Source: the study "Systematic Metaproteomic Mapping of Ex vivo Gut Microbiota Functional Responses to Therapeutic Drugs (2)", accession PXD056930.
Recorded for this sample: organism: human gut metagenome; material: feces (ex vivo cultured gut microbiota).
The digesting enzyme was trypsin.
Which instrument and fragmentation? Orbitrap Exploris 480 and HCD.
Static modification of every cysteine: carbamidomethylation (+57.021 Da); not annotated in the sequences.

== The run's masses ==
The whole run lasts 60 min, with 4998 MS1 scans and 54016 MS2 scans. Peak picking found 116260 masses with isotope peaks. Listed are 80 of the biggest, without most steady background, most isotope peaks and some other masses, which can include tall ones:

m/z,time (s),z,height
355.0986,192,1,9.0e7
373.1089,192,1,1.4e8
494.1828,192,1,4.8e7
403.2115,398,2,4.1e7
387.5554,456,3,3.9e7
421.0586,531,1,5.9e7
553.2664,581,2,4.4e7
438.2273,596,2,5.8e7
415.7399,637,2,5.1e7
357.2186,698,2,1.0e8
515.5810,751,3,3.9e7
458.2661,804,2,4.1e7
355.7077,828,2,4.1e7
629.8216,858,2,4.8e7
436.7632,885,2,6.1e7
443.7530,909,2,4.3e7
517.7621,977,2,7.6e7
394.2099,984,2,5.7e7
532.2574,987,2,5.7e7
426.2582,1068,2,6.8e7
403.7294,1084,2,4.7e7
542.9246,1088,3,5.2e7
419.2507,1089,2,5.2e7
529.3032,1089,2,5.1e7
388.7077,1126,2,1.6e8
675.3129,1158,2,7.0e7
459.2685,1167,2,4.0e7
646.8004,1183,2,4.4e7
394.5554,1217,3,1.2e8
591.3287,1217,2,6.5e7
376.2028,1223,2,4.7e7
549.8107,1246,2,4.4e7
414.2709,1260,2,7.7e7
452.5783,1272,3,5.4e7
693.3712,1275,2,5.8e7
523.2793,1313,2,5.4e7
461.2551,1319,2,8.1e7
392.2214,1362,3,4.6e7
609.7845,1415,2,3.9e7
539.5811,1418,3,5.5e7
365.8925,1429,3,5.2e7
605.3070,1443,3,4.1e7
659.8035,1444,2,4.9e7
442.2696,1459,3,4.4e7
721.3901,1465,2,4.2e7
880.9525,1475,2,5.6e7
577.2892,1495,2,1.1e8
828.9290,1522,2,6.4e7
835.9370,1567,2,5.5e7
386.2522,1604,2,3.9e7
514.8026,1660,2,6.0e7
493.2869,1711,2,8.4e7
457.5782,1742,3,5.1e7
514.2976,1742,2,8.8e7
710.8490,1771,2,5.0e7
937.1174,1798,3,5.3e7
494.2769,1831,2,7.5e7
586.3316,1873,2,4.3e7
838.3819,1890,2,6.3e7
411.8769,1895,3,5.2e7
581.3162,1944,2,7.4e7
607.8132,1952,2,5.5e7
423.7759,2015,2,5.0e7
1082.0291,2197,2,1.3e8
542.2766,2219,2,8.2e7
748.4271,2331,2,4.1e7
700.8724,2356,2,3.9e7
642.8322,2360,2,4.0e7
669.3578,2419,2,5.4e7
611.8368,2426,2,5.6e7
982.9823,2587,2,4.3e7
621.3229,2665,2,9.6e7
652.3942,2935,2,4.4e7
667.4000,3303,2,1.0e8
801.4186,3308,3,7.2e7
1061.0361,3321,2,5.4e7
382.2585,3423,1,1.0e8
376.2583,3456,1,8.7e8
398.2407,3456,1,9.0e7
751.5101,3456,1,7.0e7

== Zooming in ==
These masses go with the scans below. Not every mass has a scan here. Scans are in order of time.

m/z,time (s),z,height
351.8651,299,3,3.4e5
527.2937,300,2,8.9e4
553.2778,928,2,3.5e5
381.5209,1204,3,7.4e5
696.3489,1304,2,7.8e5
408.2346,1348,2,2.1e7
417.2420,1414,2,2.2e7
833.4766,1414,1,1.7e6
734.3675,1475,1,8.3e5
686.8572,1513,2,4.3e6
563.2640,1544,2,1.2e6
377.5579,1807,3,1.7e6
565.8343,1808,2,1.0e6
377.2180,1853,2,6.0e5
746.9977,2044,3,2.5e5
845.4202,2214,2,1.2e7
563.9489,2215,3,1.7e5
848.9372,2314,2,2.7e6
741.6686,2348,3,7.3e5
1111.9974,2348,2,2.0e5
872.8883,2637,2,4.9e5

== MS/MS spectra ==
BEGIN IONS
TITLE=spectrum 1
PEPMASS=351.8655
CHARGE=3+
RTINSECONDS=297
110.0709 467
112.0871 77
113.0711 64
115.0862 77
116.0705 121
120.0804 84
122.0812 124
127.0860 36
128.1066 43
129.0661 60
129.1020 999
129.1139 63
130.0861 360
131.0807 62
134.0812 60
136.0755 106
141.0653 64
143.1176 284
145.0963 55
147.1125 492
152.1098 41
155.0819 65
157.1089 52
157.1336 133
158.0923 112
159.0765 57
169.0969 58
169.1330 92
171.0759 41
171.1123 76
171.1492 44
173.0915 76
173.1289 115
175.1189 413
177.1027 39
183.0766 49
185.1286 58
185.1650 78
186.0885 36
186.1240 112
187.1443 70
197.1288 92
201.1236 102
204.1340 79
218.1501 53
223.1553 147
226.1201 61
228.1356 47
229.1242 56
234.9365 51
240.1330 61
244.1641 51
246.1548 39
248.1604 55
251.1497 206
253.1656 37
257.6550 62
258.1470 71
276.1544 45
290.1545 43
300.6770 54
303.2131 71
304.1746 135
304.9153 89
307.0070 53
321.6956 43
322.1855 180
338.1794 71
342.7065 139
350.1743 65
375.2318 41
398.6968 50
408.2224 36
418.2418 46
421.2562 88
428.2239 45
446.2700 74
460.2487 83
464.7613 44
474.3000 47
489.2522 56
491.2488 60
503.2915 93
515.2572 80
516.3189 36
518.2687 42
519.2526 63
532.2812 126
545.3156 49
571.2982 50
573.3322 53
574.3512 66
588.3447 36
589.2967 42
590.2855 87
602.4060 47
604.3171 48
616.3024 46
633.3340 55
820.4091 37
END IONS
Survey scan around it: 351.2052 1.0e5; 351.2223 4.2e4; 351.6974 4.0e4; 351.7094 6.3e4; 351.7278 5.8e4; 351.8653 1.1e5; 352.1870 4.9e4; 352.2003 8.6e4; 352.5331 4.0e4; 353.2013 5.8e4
Top hit: HIAVTNDRK
ID confidence: confident
Ion assignments: 110.07: immonium H | 112.09: immonium R-NH3 | 129.10: y1-H2O | 129.11: immonium R | 130.09: y1-NH3 | 147.11: y1 | 152.11: y2 2+ | 223.16: a2 | 251.15: b2 | 303.21: y2 | 304.17: b3-H2O | 322.19: b3 | 418.24: y3 | 421.26: b4 | 515.26: y4-NH3 | 532.28: y4 | 616.30: y5-NH3 | 633.33: y5

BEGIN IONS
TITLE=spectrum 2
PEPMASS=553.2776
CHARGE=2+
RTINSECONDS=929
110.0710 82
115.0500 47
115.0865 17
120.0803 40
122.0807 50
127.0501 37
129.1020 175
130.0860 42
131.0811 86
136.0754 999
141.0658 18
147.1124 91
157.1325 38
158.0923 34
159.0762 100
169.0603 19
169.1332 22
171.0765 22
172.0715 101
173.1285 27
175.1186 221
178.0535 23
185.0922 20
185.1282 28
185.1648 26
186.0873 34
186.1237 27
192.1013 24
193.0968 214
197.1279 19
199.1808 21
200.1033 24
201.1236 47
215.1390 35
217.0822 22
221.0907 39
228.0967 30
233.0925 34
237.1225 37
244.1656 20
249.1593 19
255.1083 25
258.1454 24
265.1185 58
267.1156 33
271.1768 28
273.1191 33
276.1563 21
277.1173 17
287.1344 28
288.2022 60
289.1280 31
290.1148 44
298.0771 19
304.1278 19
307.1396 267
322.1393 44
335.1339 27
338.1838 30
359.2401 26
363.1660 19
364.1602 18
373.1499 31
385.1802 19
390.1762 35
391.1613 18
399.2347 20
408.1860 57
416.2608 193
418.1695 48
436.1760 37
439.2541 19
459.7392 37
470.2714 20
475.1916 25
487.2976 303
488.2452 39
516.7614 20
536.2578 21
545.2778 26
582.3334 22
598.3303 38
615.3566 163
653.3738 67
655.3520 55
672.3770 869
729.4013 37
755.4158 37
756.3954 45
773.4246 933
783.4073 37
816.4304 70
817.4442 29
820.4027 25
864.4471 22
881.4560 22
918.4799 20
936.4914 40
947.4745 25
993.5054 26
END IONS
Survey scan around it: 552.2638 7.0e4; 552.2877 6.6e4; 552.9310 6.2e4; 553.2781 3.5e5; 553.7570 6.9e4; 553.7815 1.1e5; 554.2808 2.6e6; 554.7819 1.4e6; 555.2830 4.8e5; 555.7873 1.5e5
Top hit: SAMYAANHLK
ID confidence: confident
Ion assignments: 110.07: immonium H | 129.10: y1-H2O | 130.09: y1-NH3 | 131.08: a2 | 136.08: immonium Y | 141.07: b2-H2O | 147.11: y1 | 159.08: b2 | 290.11: b3 | 582.33: y5 | 653.37: y6 | 816.43: y7 | 947.47: y8

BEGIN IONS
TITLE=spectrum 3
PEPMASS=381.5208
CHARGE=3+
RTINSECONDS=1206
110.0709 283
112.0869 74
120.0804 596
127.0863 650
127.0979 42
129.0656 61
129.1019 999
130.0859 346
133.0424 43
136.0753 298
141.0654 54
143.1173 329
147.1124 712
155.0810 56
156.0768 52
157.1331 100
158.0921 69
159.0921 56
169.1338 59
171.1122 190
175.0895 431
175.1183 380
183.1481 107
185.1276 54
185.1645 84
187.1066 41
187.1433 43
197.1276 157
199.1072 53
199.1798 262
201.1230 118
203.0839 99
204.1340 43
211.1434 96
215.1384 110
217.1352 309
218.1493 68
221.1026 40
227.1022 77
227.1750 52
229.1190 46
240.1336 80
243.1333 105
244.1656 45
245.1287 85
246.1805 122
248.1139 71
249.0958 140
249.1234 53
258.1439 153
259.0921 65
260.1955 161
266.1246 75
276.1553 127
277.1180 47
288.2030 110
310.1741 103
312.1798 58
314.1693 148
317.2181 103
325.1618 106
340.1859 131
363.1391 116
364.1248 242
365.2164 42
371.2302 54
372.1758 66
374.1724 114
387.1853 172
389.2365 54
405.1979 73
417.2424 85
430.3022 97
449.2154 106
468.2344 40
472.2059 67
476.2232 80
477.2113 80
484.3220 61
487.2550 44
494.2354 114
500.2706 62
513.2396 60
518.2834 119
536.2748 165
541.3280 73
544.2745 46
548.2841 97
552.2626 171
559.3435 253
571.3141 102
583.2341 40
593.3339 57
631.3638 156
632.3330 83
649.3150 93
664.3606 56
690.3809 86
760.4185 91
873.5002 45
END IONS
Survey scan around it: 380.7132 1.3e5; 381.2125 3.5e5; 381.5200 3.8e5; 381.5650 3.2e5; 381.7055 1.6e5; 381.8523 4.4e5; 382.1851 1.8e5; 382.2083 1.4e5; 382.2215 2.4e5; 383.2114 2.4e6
Top hit: QHDIPFEEK
ID confidence: confident
Ion assignments: 110.07: immonium H | 120.08: immonium F | 129.10: y1-H2O | 130.09: y1-NH3 | 147.11: y1 | 248.11: b2-H2O | 249.10: b2-NH3 | 258.14: y2-H2O | 266.12: b2 | 276.16: y2 | 325.16: y5 2+ | 363.14: b3-H2O | 364.12: b3-NH3 | 374.17: internal-PFE | 387.19: y3-H2O | 405.20: y3 | 476.22: b4-H2O | 477.21: b4-NH3 | 487.26: internal-IPFE | 494.24: b4 | 552.26: y4 | 649.32: y5

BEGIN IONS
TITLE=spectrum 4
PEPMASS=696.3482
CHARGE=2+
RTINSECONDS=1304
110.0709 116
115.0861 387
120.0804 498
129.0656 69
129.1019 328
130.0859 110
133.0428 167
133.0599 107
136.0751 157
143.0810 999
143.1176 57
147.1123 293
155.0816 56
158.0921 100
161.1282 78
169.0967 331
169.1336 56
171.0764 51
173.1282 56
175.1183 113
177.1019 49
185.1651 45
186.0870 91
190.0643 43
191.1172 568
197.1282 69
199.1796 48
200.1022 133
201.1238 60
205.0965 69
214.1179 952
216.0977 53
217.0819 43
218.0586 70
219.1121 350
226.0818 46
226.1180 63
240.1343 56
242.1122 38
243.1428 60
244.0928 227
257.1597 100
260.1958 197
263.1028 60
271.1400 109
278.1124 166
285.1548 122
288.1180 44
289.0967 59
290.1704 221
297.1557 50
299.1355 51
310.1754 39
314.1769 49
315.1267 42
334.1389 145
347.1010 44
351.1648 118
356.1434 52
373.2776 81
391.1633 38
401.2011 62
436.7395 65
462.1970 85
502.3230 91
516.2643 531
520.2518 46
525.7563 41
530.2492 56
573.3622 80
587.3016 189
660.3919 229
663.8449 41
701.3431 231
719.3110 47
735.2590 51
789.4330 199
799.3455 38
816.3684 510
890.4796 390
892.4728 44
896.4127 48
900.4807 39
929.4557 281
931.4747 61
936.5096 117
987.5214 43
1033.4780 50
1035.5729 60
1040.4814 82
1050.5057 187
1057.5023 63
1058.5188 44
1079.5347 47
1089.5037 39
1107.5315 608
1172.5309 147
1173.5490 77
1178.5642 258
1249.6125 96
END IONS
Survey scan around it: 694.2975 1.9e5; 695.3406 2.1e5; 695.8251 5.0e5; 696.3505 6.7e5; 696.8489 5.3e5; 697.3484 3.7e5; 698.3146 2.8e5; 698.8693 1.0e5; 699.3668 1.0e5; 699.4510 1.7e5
Top hit: AAAAGCTESAEILK
ID confidence: confident
Ion assignments: 115.09: a2 | 129.10: y1-H2O | 130.09: y1-NH3 | 133.04: immonium C(cam) | 143.08: b2 | 147.11: y1 | 200.10: internal-AAG | 214.12: b3 | 257.16: a4 | 260.20: y2 | 271.14: internal-AAAG | 285.15: b4 | 288.12: internal-ESA | 289.10: internal-AGC | 373.28: y3 | 401.20: internal-SAEI | 436.74: y8-H2O 2+ | 502.32: y4 | 525.76: y9 2+ | 573.36: y5 | 660.39: y6 | 789.43: y7 | 890.48: y8 | 1033.48: y9-NH3 | 1050.51: y9 | 1107.53: y10 | 1178.56: y11 | 1249.61: y12

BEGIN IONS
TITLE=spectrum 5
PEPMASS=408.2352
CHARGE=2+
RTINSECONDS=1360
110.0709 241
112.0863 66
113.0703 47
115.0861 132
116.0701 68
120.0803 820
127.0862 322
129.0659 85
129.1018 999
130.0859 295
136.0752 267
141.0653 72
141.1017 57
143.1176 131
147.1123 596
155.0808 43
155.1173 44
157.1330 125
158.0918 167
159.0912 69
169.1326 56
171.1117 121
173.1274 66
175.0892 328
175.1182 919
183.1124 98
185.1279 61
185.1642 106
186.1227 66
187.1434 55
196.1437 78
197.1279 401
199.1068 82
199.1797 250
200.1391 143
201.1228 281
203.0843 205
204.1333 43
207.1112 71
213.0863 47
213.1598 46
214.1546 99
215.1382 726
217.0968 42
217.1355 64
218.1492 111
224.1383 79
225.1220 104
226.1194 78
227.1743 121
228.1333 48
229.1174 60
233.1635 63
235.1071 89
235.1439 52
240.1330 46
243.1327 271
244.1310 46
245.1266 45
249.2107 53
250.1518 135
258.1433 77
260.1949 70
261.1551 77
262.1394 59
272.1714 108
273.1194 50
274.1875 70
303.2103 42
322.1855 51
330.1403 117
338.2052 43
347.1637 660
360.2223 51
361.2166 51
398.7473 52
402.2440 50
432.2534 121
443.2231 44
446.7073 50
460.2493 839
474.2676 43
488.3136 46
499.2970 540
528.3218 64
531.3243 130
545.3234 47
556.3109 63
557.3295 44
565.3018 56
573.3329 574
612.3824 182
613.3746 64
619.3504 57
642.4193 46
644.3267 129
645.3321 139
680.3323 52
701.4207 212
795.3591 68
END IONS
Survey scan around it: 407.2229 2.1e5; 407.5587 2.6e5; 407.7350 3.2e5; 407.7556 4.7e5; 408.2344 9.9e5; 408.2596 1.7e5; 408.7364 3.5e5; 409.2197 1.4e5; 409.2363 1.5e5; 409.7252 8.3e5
Top hit: unassigned

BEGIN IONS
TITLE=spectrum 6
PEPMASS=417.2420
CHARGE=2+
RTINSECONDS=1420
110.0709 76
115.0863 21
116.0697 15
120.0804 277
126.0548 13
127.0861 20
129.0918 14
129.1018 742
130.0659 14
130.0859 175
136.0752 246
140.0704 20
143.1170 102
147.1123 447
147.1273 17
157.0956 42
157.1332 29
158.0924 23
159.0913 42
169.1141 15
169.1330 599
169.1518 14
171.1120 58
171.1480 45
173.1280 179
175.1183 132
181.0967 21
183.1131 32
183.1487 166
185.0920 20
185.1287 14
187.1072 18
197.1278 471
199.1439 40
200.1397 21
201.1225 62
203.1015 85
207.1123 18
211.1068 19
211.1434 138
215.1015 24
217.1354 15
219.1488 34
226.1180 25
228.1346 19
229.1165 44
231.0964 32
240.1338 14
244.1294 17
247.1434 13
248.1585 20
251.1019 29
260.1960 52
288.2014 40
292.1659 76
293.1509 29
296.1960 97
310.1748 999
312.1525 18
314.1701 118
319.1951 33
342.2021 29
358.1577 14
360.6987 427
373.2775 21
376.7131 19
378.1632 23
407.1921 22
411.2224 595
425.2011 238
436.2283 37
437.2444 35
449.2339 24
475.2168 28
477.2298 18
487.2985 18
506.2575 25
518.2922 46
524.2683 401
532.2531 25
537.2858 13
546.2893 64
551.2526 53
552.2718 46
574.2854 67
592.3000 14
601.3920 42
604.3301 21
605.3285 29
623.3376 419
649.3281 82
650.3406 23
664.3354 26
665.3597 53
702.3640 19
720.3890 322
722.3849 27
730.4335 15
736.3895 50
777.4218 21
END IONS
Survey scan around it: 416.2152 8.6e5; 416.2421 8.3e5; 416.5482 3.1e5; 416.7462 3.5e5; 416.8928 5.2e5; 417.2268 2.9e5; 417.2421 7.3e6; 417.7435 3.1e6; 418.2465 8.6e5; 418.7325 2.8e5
Top hit: LPVVDYK
ID confidence: fairly confident
Ion assignments: 129.10: y1-H2O | 130.09: y1-NH3 | 136.08: immonium Y | 147.11: y1 | 169.13: internal-PV-CO | 171.15: internal-VV-CO | 183.15: a2 | 187.11: internal-VD-CO | 197.13: internal-PV | 199.14: internal-VV | 211.14: b2 | 215.10: internal-VD | 292.17: y2-H2O | 293.15: y2-NH3 | 296.20: internal-PVV | 310.17: y2 | 314.17: internal-VVD | 360.70: y6 2+ | 378.16: internal-VDY | 407.19: y3-H2O | 411.22: internal-PVVD | 425.20: y3 | 477.23: internal-VVDY | 506.26: y4-H2O | 524.27: y4 | 574.29: internal-PVVDY | 605.33: y5-H2O | 623.34: y5 | 720.39: y6

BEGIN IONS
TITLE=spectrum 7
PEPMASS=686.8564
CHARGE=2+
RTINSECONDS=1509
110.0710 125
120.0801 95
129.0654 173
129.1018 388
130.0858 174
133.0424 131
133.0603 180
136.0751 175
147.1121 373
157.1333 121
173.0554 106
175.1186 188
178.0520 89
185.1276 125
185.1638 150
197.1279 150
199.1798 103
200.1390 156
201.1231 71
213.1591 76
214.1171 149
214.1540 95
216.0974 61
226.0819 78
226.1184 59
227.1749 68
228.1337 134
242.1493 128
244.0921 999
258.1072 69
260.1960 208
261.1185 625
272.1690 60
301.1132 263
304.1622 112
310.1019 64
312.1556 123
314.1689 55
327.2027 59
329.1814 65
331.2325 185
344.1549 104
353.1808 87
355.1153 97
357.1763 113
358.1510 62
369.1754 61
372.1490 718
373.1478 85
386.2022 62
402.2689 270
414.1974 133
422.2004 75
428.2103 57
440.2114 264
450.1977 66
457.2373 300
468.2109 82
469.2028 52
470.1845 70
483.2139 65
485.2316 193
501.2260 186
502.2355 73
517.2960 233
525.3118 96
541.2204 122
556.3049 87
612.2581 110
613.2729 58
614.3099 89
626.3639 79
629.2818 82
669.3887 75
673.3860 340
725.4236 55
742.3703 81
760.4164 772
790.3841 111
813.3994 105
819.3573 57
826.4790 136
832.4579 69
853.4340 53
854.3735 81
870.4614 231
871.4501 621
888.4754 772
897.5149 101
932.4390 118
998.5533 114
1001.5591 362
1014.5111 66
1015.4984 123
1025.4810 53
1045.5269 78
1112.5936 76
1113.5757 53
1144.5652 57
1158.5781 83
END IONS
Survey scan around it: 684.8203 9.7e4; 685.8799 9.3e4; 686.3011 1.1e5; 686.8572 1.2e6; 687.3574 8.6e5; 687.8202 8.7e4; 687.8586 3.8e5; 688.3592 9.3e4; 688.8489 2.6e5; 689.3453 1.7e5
Top hit: AGDQIQSGVDAAIK
ID confidence: confident
Ion assignments: 129.07: b2 | 129.10: y1-H2O | 130.09: y1-NH3 | 147.11: y1 | 157.13: internal-AI-CO | 173.06: internal-GD | 185.13: internal-AI | 214.15: internal-QI-CO | 216.10: a3 | 226.08: b3-H2O | 242.15: internal-QI | 244.09: b3 | 258.11: internal-DAA | 260.20: y2 | 301.11: internal-GDQ | 329.18: internal-IQS | 331.23: y3 | 344.15: a4 | 357.18: internal-DQI | 372.15: b4 | 386.20: internal-IQSG | 402.27: y4 | 414.20: internal-GDQI | 457.24: a5 | 468.21: b5-NH3 | 485.23: b5 | 517.30: y5 | 556.30: y11-H2O 2+ | 614.31: y12-NH3 2+ | 673.39: y7 | 760.42: y8 | 870.46: y9-H2O | 871.45: y9-NH3 | 888.48: y9 | 1001.56: y10 | 1112.59: y11-NH3
Likely also present: VLCTATVTPGVPR [z=2] - 175.12: y1 | 213.16: b2 | 272.17: y2 | 525.31: y5 | 626.36: y6 | 725.42: y7 | 826.48: y8 | 897.51: y9 | 998.55: y10

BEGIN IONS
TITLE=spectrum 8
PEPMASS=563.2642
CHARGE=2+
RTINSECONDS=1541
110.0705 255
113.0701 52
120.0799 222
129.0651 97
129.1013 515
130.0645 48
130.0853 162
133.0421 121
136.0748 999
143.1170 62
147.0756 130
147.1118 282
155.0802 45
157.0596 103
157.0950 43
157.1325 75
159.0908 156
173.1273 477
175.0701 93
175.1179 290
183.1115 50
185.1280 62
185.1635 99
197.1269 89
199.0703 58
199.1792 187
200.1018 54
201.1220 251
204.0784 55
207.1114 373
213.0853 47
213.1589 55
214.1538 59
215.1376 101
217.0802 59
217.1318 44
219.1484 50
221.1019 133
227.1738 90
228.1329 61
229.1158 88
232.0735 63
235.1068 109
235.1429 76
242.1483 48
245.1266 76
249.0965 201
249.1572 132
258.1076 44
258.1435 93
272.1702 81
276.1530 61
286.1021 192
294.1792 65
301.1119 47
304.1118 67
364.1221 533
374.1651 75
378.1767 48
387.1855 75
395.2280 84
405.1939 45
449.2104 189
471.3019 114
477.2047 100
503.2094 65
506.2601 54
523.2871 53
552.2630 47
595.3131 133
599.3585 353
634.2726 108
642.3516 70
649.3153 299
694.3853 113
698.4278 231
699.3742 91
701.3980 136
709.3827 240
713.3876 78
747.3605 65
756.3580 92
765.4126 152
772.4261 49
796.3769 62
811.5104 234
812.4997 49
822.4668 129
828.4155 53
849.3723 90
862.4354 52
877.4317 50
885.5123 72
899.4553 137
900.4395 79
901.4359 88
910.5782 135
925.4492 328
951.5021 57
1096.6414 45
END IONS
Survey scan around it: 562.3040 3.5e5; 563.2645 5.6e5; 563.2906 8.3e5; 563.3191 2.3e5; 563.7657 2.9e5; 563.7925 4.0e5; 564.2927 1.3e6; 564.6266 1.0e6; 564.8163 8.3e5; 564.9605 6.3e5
Against scan 3, this peptide measures about 17.03 Da lighter. Recurring here: scan 3's y1, y2, y3, y4 and y5. Moved by the same mass: scan 3's b2 to 249.10, b4 to 477.20.
Top hit: [-17.0265]-QHDIPFEEK
ID confidence: confident
Ion assignments: 110.07: immonium H | 120.08: immonium F | 129.10: y1-H2O | 130.09: y1-NH3 | 147.11: y1 | 221.10: a2 | 249.10: b2 | 258.14: y2-H2O | 276.15: y2 | 364.12: b3 | 387.19: y3-H2O | 405.19: y3 | 449.21: a4 | 477.20: b4 | 503.21: internal-PFEE | 552.26: y4 | 649.32: y5 | 877.43: y7
Likely also present: SSEISVQTFK [z=2] - 175.07: b2 | 294.18: y2 | 304.11: b3 | 395.23: y3 | 523.29: y4 | 709.38: y6 | 822.47: y7 | 951.50: y8

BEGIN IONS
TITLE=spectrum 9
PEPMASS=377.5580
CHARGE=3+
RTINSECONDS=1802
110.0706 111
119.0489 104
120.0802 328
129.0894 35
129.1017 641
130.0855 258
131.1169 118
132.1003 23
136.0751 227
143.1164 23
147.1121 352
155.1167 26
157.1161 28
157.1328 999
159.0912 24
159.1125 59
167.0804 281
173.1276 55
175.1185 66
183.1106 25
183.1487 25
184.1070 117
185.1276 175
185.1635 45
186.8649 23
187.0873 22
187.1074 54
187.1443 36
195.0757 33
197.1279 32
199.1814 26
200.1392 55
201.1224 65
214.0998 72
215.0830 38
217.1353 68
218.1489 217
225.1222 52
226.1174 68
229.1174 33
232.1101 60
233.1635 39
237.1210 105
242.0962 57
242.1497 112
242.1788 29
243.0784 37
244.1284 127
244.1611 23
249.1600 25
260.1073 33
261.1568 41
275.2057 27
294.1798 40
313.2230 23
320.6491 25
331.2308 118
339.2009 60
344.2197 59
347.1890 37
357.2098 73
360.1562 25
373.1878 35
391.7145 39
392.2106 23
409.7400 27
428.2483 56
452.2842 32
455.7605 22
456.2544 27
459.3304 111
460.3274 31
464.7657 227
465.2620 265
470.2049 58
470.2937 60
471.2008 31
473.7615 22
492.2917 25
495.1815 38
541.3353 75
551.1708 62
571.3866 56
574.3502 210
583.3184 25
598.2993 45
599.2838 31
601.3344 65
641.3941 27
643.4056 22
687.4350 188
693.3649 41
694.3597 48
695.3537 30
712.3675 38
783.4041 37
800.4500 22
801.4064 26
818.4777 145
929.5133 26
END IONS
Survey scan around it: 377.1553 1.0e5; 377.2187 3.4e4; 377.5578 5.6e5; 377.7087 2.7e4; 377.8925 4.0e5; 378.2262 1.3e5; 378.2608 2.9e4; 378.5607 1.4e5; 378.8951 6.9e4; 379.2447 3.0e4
Top hit: ALQMLDKLAK
ID confidence: confident
Ion assignments: 129.10: y1-H2O | 130.09: y1-NH3 | 147.11: y1 | 157.13: a2 | 185.13: b2 | 200.14: y2-H2O | 201.12: y2-NH3 | 218.15: y2 | 229.12: internal-LD | 232.11: internal-QM-CO | 242.15: internal-LQ | 244.13: internal-DK | 260.11: internal-QM | 313.22: y3-H2O | 331.23: y3 | 344.22: y6 2+ | 357.21: internal-LDK | 360.16: internal-MLD | 373.19: internal-LQM | 391.71: b7-H2O 2+ | 392.21: b7-NH3 2+ | 409.74: y7 2+ | 428.25: internal-DKLA | 459.33: y4 | 464.77: y8-H2O 2+ | 465.26: y8-NH3 2+ | 470.29: internal-LDKL | 473.76: y8 2+ | 574.35: y5 | 687.44: y6 | 783.40: b7-NH3 | 800.45: y7-H2O | 818.48: y7 | 929.51: y8-NH3

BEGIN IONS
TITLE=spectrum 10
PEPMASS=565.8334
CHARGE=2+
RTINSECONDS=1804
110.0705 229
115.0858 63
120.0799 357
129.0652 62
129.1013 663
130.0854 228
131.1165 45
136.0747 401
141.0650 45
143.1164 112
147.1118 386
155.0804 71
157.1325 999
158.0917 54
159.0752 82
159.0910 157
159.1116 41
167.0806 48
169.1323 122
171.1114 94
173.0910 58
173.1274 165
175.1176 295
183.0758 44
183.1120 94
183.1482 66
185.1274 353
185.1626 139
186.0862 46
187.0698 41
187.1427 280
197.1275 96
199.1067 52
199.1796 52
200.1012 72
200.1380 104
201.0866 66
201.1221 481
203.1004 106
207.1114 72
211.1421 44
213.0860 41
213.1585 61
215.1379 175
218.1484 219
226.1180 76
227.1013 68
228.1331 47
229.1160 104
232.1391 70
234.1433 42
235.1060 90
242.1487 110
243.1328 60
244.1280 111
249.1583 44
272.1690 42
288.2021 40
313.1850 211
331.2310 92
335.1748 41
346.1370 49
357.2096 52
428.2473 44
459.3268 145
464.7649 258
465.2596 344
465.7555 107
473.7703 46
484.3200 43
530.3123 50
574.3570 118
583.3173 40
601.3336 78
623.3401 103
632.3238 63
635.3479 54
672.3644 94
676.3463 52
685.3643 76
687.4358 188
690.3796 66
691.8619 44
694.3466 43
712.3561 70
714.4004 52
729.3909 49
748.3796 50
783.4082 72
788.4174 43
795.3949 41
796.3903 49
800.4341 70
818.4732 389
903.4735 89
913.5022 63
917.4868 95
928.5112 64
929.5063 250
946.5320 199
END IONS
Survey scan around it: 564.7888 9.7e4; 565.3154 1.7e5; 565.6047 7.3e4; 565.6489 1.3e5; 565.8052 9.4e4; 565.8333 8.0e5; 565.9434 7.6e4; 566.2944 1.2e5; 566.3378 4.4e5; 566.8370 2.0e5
The same neutral mass as scan 9, in a different charge state and at about the same time. Shared peaks include that scan's y1, y2, y3, y4, y5, y6, y7 and y8 2+.
Top hit: ALQMLDKLAK
ID confidence: confident
Ion assignments: 129.10: y1-H2O | 130.09: y1-NH3 | 147.11: y1 | 157.13: a2 | 185.13: b2 | 200.14: y2-H2O | 201.12: y2-NH3 | 218.15: y2 | 229.12: internal-LD | 242.15: internal-LQ | 244.13: internal-DK | 313.19: b3 | 331.23: y3 | 357.21: internal-LDK | 428.25: internal-DKLA | 459.33: y4 | 464.76: y8-H2O 2+ | 465.26: y8-NH3 2+ | 473.77: y8 2+ | 530.31: y9 2+ | 574.36: y5 | 687.44: y6 | 783.41: b7-NH3 | 800.43: b7 | 818.47: y7 | 929.51: y8-NH3 | 946.53: y8

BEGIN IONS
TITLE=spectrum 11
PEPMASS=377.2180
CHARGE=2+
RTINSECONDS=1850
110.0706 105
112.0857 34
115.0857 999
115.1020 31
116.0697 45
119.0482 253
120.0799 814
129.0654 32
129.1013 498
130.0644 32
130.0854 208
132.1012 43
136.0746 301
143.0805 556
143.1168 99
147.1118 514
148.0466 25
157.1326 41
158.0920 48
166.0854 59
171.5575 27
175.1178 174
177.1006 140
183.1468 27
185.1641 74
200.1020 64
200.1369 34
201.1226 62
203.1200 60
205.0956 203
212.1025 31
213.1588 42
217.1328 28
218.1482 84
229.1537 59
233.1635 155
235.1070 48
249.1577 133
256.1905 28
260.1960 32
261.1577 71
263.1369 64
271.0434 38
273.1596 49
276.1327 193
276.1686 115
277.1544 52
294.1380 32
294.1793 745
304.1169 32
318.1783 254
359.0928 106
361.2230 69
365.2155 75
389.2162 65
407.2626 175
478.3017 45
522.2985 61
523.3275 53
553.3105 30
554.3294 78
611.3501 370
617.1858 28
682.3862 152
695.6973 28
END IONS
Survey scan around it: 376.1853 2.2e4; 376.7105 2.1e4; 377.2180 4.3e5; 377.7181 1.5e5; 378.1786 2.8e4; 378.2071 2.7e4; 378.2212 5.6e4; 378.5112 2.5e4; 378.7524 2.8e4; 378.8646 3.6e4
Top hit: AAGFIFK
ID confidence: confident
Ion assignments: 115.09: a2 | 120.08: immonium F | 129.07: internal-AG | 129.10: y1-H2O | 130.09: y1-NH3 | 143.08: b2 | 147.11: y1 | 177.10: internal-GF-CO | 200.10: b3 | 205.10: internal-GF | 233.16: internal-FI-CO | 261.16: internal-FI | 276.13: internal-AGF | 276.17: y2-H2O | 277.15: y2-NH3 | 294.18: y2 | 318.18: internal-GFI | 389.22: internal-AGFI | 407.26: y3 | 554.33: y4 | 611.35: y5 | 682.39: y6

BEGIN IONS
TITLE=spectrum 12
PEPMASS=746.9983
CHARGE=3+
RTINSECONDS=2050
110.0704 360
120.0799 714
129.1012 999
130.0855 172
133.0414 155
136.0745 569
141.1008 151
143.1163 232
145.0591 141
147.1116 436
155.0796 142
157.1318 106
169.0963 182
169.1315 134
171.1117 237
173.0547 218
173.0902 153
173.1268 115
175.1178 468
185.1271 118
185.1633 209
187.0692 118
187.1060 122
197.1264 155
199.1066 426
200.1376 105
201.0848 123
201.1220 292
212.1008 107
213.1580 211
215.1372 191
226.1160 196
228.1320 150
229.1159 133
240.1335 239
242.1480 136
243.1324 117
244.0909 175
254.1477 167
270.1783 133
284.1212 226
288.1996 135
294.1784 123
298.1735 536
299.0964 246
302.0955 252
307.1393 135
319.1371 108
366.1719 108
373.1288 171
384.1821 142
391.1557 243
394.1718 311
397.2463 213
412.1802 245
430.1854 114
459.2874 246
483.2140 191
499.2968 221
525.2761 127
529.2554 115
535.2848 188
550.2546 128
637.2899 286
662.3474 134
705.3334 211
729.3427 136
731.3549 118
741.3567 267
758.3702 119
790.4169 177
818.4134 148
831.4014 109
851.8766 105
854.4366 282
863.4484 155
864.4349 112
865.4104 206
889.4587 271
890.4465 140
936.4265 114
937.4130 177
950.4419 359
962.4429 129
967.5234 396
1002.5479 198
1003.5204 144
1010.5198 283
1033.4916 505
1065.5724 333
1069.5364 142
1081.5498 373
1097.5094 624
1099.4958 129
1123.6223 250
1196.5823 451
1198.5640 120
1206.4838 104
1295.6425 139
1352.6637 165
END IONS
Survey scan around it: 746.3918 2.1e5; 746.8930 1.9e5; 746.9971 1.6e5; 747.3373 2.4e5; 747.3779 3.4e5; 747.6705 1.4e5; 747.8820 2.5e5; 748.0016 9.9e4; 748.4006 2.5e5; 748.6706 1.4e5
Top hit: DGEALYM[+15.9949]HCLPADISGVSCK
ID confidence: confident
Ion assignments: 110.07: immonium H | 129.10: y1-H2O | 130.09: y1-NH3 | 133.04: immonium C(cam) | 136.07: immonium Y | 145.06: a2 | 147.11: y1 | 173.05: b2 | 302.10: b3 | 307.14: y2 | 373.13: b4 | 394.17: y3 | 550.25: y5 | 637.29: y6 | 865.41: y8 | 936.43: y9 | 1033.49: y10 | 1206.48: b10

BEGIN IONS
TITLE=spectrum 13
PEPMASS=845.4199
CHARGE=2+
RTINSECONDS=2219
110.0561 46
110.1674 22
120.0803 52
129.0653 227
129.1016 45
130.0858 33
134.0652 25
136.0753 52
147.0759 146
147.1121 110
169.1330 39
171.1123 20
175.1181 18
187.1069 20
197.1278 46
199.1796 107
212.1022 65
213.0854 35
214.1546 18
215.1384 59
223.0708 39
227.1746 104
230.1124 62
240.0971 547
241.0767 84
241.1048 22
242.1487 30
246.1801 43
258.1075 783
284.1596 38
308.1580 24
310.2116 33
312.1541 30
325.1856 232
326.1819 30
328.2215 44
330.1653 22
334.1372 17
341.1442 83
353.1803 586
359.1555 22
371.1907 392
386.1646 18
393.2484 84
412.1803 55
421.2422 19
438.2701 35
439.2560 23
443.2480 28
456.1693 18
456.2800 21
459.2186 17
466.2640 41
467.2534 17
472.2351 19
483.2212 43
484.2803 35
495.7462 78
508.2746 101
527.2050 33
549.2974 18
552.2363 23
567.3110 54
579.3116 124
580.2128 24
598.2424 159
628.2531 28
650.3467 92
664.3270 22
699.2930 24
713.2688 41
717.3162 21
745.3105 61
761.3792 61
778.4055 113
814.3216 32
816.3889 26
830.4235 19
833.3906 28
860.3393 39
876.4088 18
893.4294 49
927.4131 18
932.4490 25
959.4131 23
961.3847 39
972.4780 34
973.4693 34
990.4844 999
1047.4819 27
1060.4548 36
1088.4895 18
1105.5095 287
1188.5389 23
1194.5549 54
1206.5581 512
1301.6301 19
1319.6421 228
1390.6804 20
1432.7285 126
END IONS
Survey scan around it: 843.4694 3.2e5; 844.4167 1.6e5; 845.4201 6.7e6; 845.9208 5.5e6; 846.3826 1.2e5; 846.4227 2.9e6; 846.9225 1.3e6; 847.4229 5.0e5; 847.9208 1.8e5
Top hit: EQLLTDPDQAADFVK
ID confidence: confident
Ion assignments: 120.08: immonium F | 129.10: y1-H2O | 130.09: y1-NH3 | 147.11: y1 | 197.13: internal-LT-H2O | 199.18: internal-LL-CO | 213.09: internal-DP | 214.15: internal-QL-CO | 215.14: internal-LT | 227.17: internal-LL | 230.11: a2 | 240.10: b2-H2O | 242.15: internal-QL | 246.18: y2 | 258.11: b2 | 310.21: internal-LLT-H2O | 312.15: internal-LTD-H2O | 328.22: internal-LLT | 330.17: internal-LTD | 334.14: internal-ADF | 341.14: internal-PDQ | 353.18: b3-H2O | 371.19: b3 | 386.16: internal-DQAA | 393.25: y3 | 412.18: internal-PDQA | 443.25: internal-LLTD | 456.17: internal-DPDQ | 456.28: internal-QLLT | 466.26: b4-H2O | 483.22: internal-PDQAA | 495.75: y9 2+ | 508.27: y4 | 567.31: b5-H2O | 579.31: y5 | 598.24: internal-PDQAAD | 650.35: y6 | 761.38: y7-NH3 | 778.41: y7 | 876.41: y8-NH3 | 893.43: y8 | 972.48: y9-H2O | 990.48: y9 | 1088.49: y10-NH3 | 1105.51: y10 | 1188.54: y11-H2O | 1206.56: y11 | 1301.63: y12-H2O | 1319.64: y12 | 1432.73: y13

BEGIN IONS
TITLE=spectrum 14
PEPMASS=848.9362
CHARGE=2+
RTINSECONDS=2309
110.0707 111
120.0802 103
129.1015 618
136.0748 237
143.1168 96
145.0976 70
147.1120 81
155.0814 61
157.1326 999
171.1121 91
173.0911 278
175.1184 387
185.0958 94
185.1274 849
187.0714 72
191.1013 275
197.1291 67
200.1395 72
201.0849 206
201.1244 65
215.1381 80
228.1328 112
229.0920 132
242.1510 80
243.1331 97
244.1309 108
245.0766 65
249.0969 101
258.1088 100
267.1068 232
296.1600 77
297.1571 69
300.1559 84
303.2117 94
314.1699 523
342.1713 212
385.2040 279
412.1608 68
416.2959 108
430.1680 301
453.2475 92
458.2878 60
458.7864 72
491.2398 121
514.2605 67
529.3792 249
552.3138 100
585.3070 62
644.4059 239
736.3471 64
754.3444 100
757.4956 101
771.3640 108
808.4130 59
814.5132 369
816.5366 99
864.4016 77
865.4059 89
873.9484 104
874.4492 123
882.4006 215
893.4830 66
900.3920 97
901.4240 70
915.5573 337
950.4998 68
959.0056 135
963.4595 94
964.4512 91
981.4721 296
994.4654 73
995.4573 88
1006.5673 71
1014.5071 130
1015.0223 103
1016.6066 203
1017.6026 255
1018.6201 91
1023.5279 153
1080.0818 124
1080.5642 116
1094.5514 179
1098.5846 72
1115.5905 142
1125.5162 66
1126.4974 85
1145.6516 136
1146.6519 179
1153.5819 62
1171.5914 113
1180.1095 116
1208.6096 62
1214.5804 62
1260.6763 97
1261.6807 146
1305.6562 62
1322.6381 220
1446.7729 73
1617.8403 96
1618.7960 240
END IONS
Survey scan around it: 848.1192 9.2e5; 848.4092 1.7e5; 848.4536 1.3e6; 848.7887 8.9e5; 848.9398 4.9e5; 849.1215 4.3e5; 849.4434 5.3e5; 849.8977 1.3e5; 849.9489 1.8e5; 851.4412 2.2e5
Top hit: EHYPNLQVIGGNIATA
ID confidence: confident
Ion assignments: 110.07: immonium H | 136.07: immonium Y | 173.09: y2-H2O | 191.10: y2 | 228.13: internal-IGG | 229.09: internal-GGN | 249.10: b2-H2O | 267.11: b2 | 412.16: b3-H2O | 430.17: b3 | 491.24: b8 2+ | 552.31: internal-PNLQV | 754.34: b6 | 864.40: b7-H2O | 882.40: b7 | 963.46: b8-H2O | 964.45: b8-NH3 | 981.47: b8 | 1094.55: b9 | 1322.64: b12

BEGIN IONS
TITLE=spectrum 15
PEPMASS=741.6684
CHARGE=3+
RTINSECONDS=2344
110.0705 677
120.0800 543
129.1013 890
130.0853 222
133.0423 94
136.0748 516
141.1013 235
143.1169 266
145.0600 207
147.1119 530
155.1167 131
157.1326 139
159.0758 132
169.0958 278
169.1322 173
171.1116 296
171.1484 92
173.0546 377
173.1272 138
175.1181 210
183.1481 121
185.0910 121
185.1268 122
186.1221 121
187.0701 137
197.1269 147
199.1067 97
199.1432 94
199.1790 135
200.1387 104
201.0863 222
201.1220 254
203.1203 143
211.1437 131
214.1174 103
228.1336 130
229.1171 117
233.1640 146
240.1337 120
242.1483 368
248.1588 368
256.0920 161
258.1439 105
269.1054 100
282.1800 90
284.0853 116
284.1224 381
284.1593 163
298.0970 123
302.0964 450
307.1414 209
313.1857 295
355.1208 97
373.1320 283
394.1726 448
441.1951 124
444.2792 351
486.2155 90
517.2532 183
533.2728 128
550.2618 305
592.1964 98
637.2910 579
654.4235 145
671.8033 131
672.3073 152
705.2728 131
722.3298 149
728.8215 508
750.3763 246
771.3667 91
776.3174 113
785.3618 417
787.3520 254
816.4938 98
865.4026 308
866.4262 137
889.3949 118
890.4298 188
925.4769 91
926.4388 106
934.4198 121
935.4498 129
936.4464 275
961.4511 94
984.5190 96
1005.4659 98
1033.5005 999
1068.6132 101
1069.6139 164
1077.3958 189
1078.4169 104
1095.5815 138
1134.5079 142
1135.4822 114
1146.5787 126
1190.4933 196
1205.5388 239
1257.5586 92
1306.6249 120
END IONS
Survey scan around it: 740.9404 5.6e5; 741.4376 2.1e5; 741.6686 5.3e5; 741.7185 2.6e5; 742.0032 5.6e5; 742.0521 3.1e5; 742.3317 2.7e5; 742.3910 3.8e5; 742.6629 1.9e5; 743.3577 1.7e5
Against scan 12, this peptide measures about 15.99 Da lighter. The peaks in common include that scan's y1, y2, y3, y5, y6, y8, y9 and y10. Shifted by that mass: scan 12's b10 to 1190.49.
Top hit: DGEALYMHCLPADISGVSCK
ID confidence: confident
Ion assignments: 110.07: immonium H | 129.10: y1-H2O | 130.09: y1-NH3 | 133.04: immonium C(cam) | 136.07: immonium Y | 145.06: a2 | 147.11: y1 | 173.05: b2 | 240.13: internal-ISG-H2O | 258.14: internal-ISG | 282.18: internal-LPA | 284.09: b3-H2O | 284.12: internal-PAD | 302.10: b3 | 307.14: y2 | 355.12: b4-H2O | 373.13: b4 | 394.17: y3 | 486.22: b5 | 517.25: y10 2+ | 550.26: y5 | 592.20: internal-YMHC | 637.29: y6 | 722.33: y13 2+ | 750.38: y7 | 865.40: y8 | 936.45: y9 | 961.45: y17 2+ | 1033.50: y10 | 1077.40: b9 | 1146.58: y11 | 1190.49: b10 | 1306.62: y12
Likely also present: SREDAIDFAEAHNIPIPVTK [z=3] - 248.16: y2 | 444.28: y4 | 787.35: b7 | 934.42: b8 | 1205.54: b11

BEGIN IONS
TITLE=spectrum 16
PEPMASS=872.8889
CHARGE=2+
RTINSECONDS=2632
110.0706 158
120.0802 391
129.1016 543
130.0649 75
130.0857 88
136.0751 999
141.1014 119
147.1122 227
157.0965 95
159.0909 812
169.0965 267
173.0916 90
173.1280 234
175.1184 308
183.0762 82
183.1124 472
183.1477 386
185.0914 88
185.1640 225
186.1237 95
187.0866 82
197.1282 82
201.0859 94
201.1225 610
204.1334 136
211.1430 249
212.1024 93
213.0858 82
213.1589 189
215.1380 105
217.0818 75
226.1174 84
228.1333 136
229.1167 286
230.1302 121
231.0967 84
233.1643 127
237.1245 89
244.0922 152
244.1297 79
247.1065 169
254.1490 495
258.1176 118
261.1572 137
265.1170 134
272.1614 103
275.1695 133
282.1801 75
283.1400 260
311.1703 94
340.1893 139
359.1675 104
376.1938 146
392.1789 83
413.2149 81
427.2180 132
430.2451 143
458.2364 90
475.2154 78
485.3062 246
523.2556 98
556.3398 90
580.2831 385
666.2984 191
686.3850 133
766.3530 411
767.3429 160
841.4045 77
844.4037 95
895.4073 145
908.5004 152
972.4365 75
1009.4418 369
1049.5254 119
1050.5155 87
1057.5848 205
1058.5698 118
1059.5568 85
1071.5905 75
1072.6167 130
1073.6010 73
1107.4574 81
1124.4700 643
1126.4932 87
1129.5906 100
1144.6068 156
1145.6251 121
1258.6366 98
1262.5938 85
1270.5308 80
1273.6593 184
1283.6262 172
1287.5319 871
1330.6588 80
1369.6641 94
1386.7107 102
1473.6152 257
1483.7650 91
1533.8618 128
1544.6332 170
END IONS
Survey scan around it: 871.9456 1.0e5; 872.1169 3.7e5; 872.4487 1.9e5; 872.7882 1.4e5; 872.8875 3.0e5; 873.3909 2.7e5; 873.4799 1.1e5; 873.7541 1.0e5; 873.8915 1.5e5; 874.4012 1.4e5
Top hit: VTAWYDNEWGFSNR
ID confidence: confident
Ion assignments: 120.08: immonium F | 136.08: immonium Y | 159.09: immonium W | 173.09: internal-TA | 173.13: a2 | 175.12: y1 | 183.11: b2-H2O | 201.12: b2 | 244.09: internal-NE | 254.15: b3-H2O | 272.16: b3 | 359.17: y3-NH3 | 376.19: y3 | 430.25: a4 | 458.24: b4 | 523.26: y4 | 580.28: y5 | 766.35: y6 | 895.41: y7 | 1009.44: y8 | 1107.46: y9-NH3 | 1124.47: y9 | 1270.53: y10-NH3 | 1287.53: y10 | 1473.62: y11 | 1544.63: y12

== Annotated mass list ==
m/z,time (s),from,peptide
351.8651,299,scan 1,HIAVTNDRK
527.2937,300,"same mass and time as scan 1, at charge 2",HIAVTNDRK
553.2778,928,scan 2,SAMYAANHLK
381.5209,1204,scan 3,QHDIPFEEK
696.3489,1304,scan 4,AAAAGCTESAEILK
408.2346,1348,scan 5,no label
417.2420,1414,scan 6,LPVVDYK
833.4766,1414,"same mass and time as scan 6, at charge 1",LPVVDYK
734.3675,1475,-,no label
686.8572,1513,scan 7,AGDQIQSGVDAAIK
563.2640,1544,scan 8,[-17.0265]-QHDIPFEEK
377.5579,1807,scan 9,ALQMLDKLAK
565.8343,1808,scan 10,ALQMLDKLAK
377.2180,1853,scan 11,AAGFIFK
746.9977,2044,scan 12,DGEALYM[+15.9949]HCLPADISGVSCK
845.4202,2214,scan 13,EQLLTDPDQAADFVK
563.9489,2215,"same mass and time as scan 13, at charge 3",EQLLTDPDQAADFVK
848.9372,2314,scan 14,EHYPNLQVIGGNIATA
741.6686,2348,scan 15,DGEALYMHCLPADISGVSCK
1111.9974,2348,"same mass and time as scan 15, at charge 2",DGEALYMHCLPADISGVSCK
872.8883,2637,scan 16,VTAWYDNEWGFSNR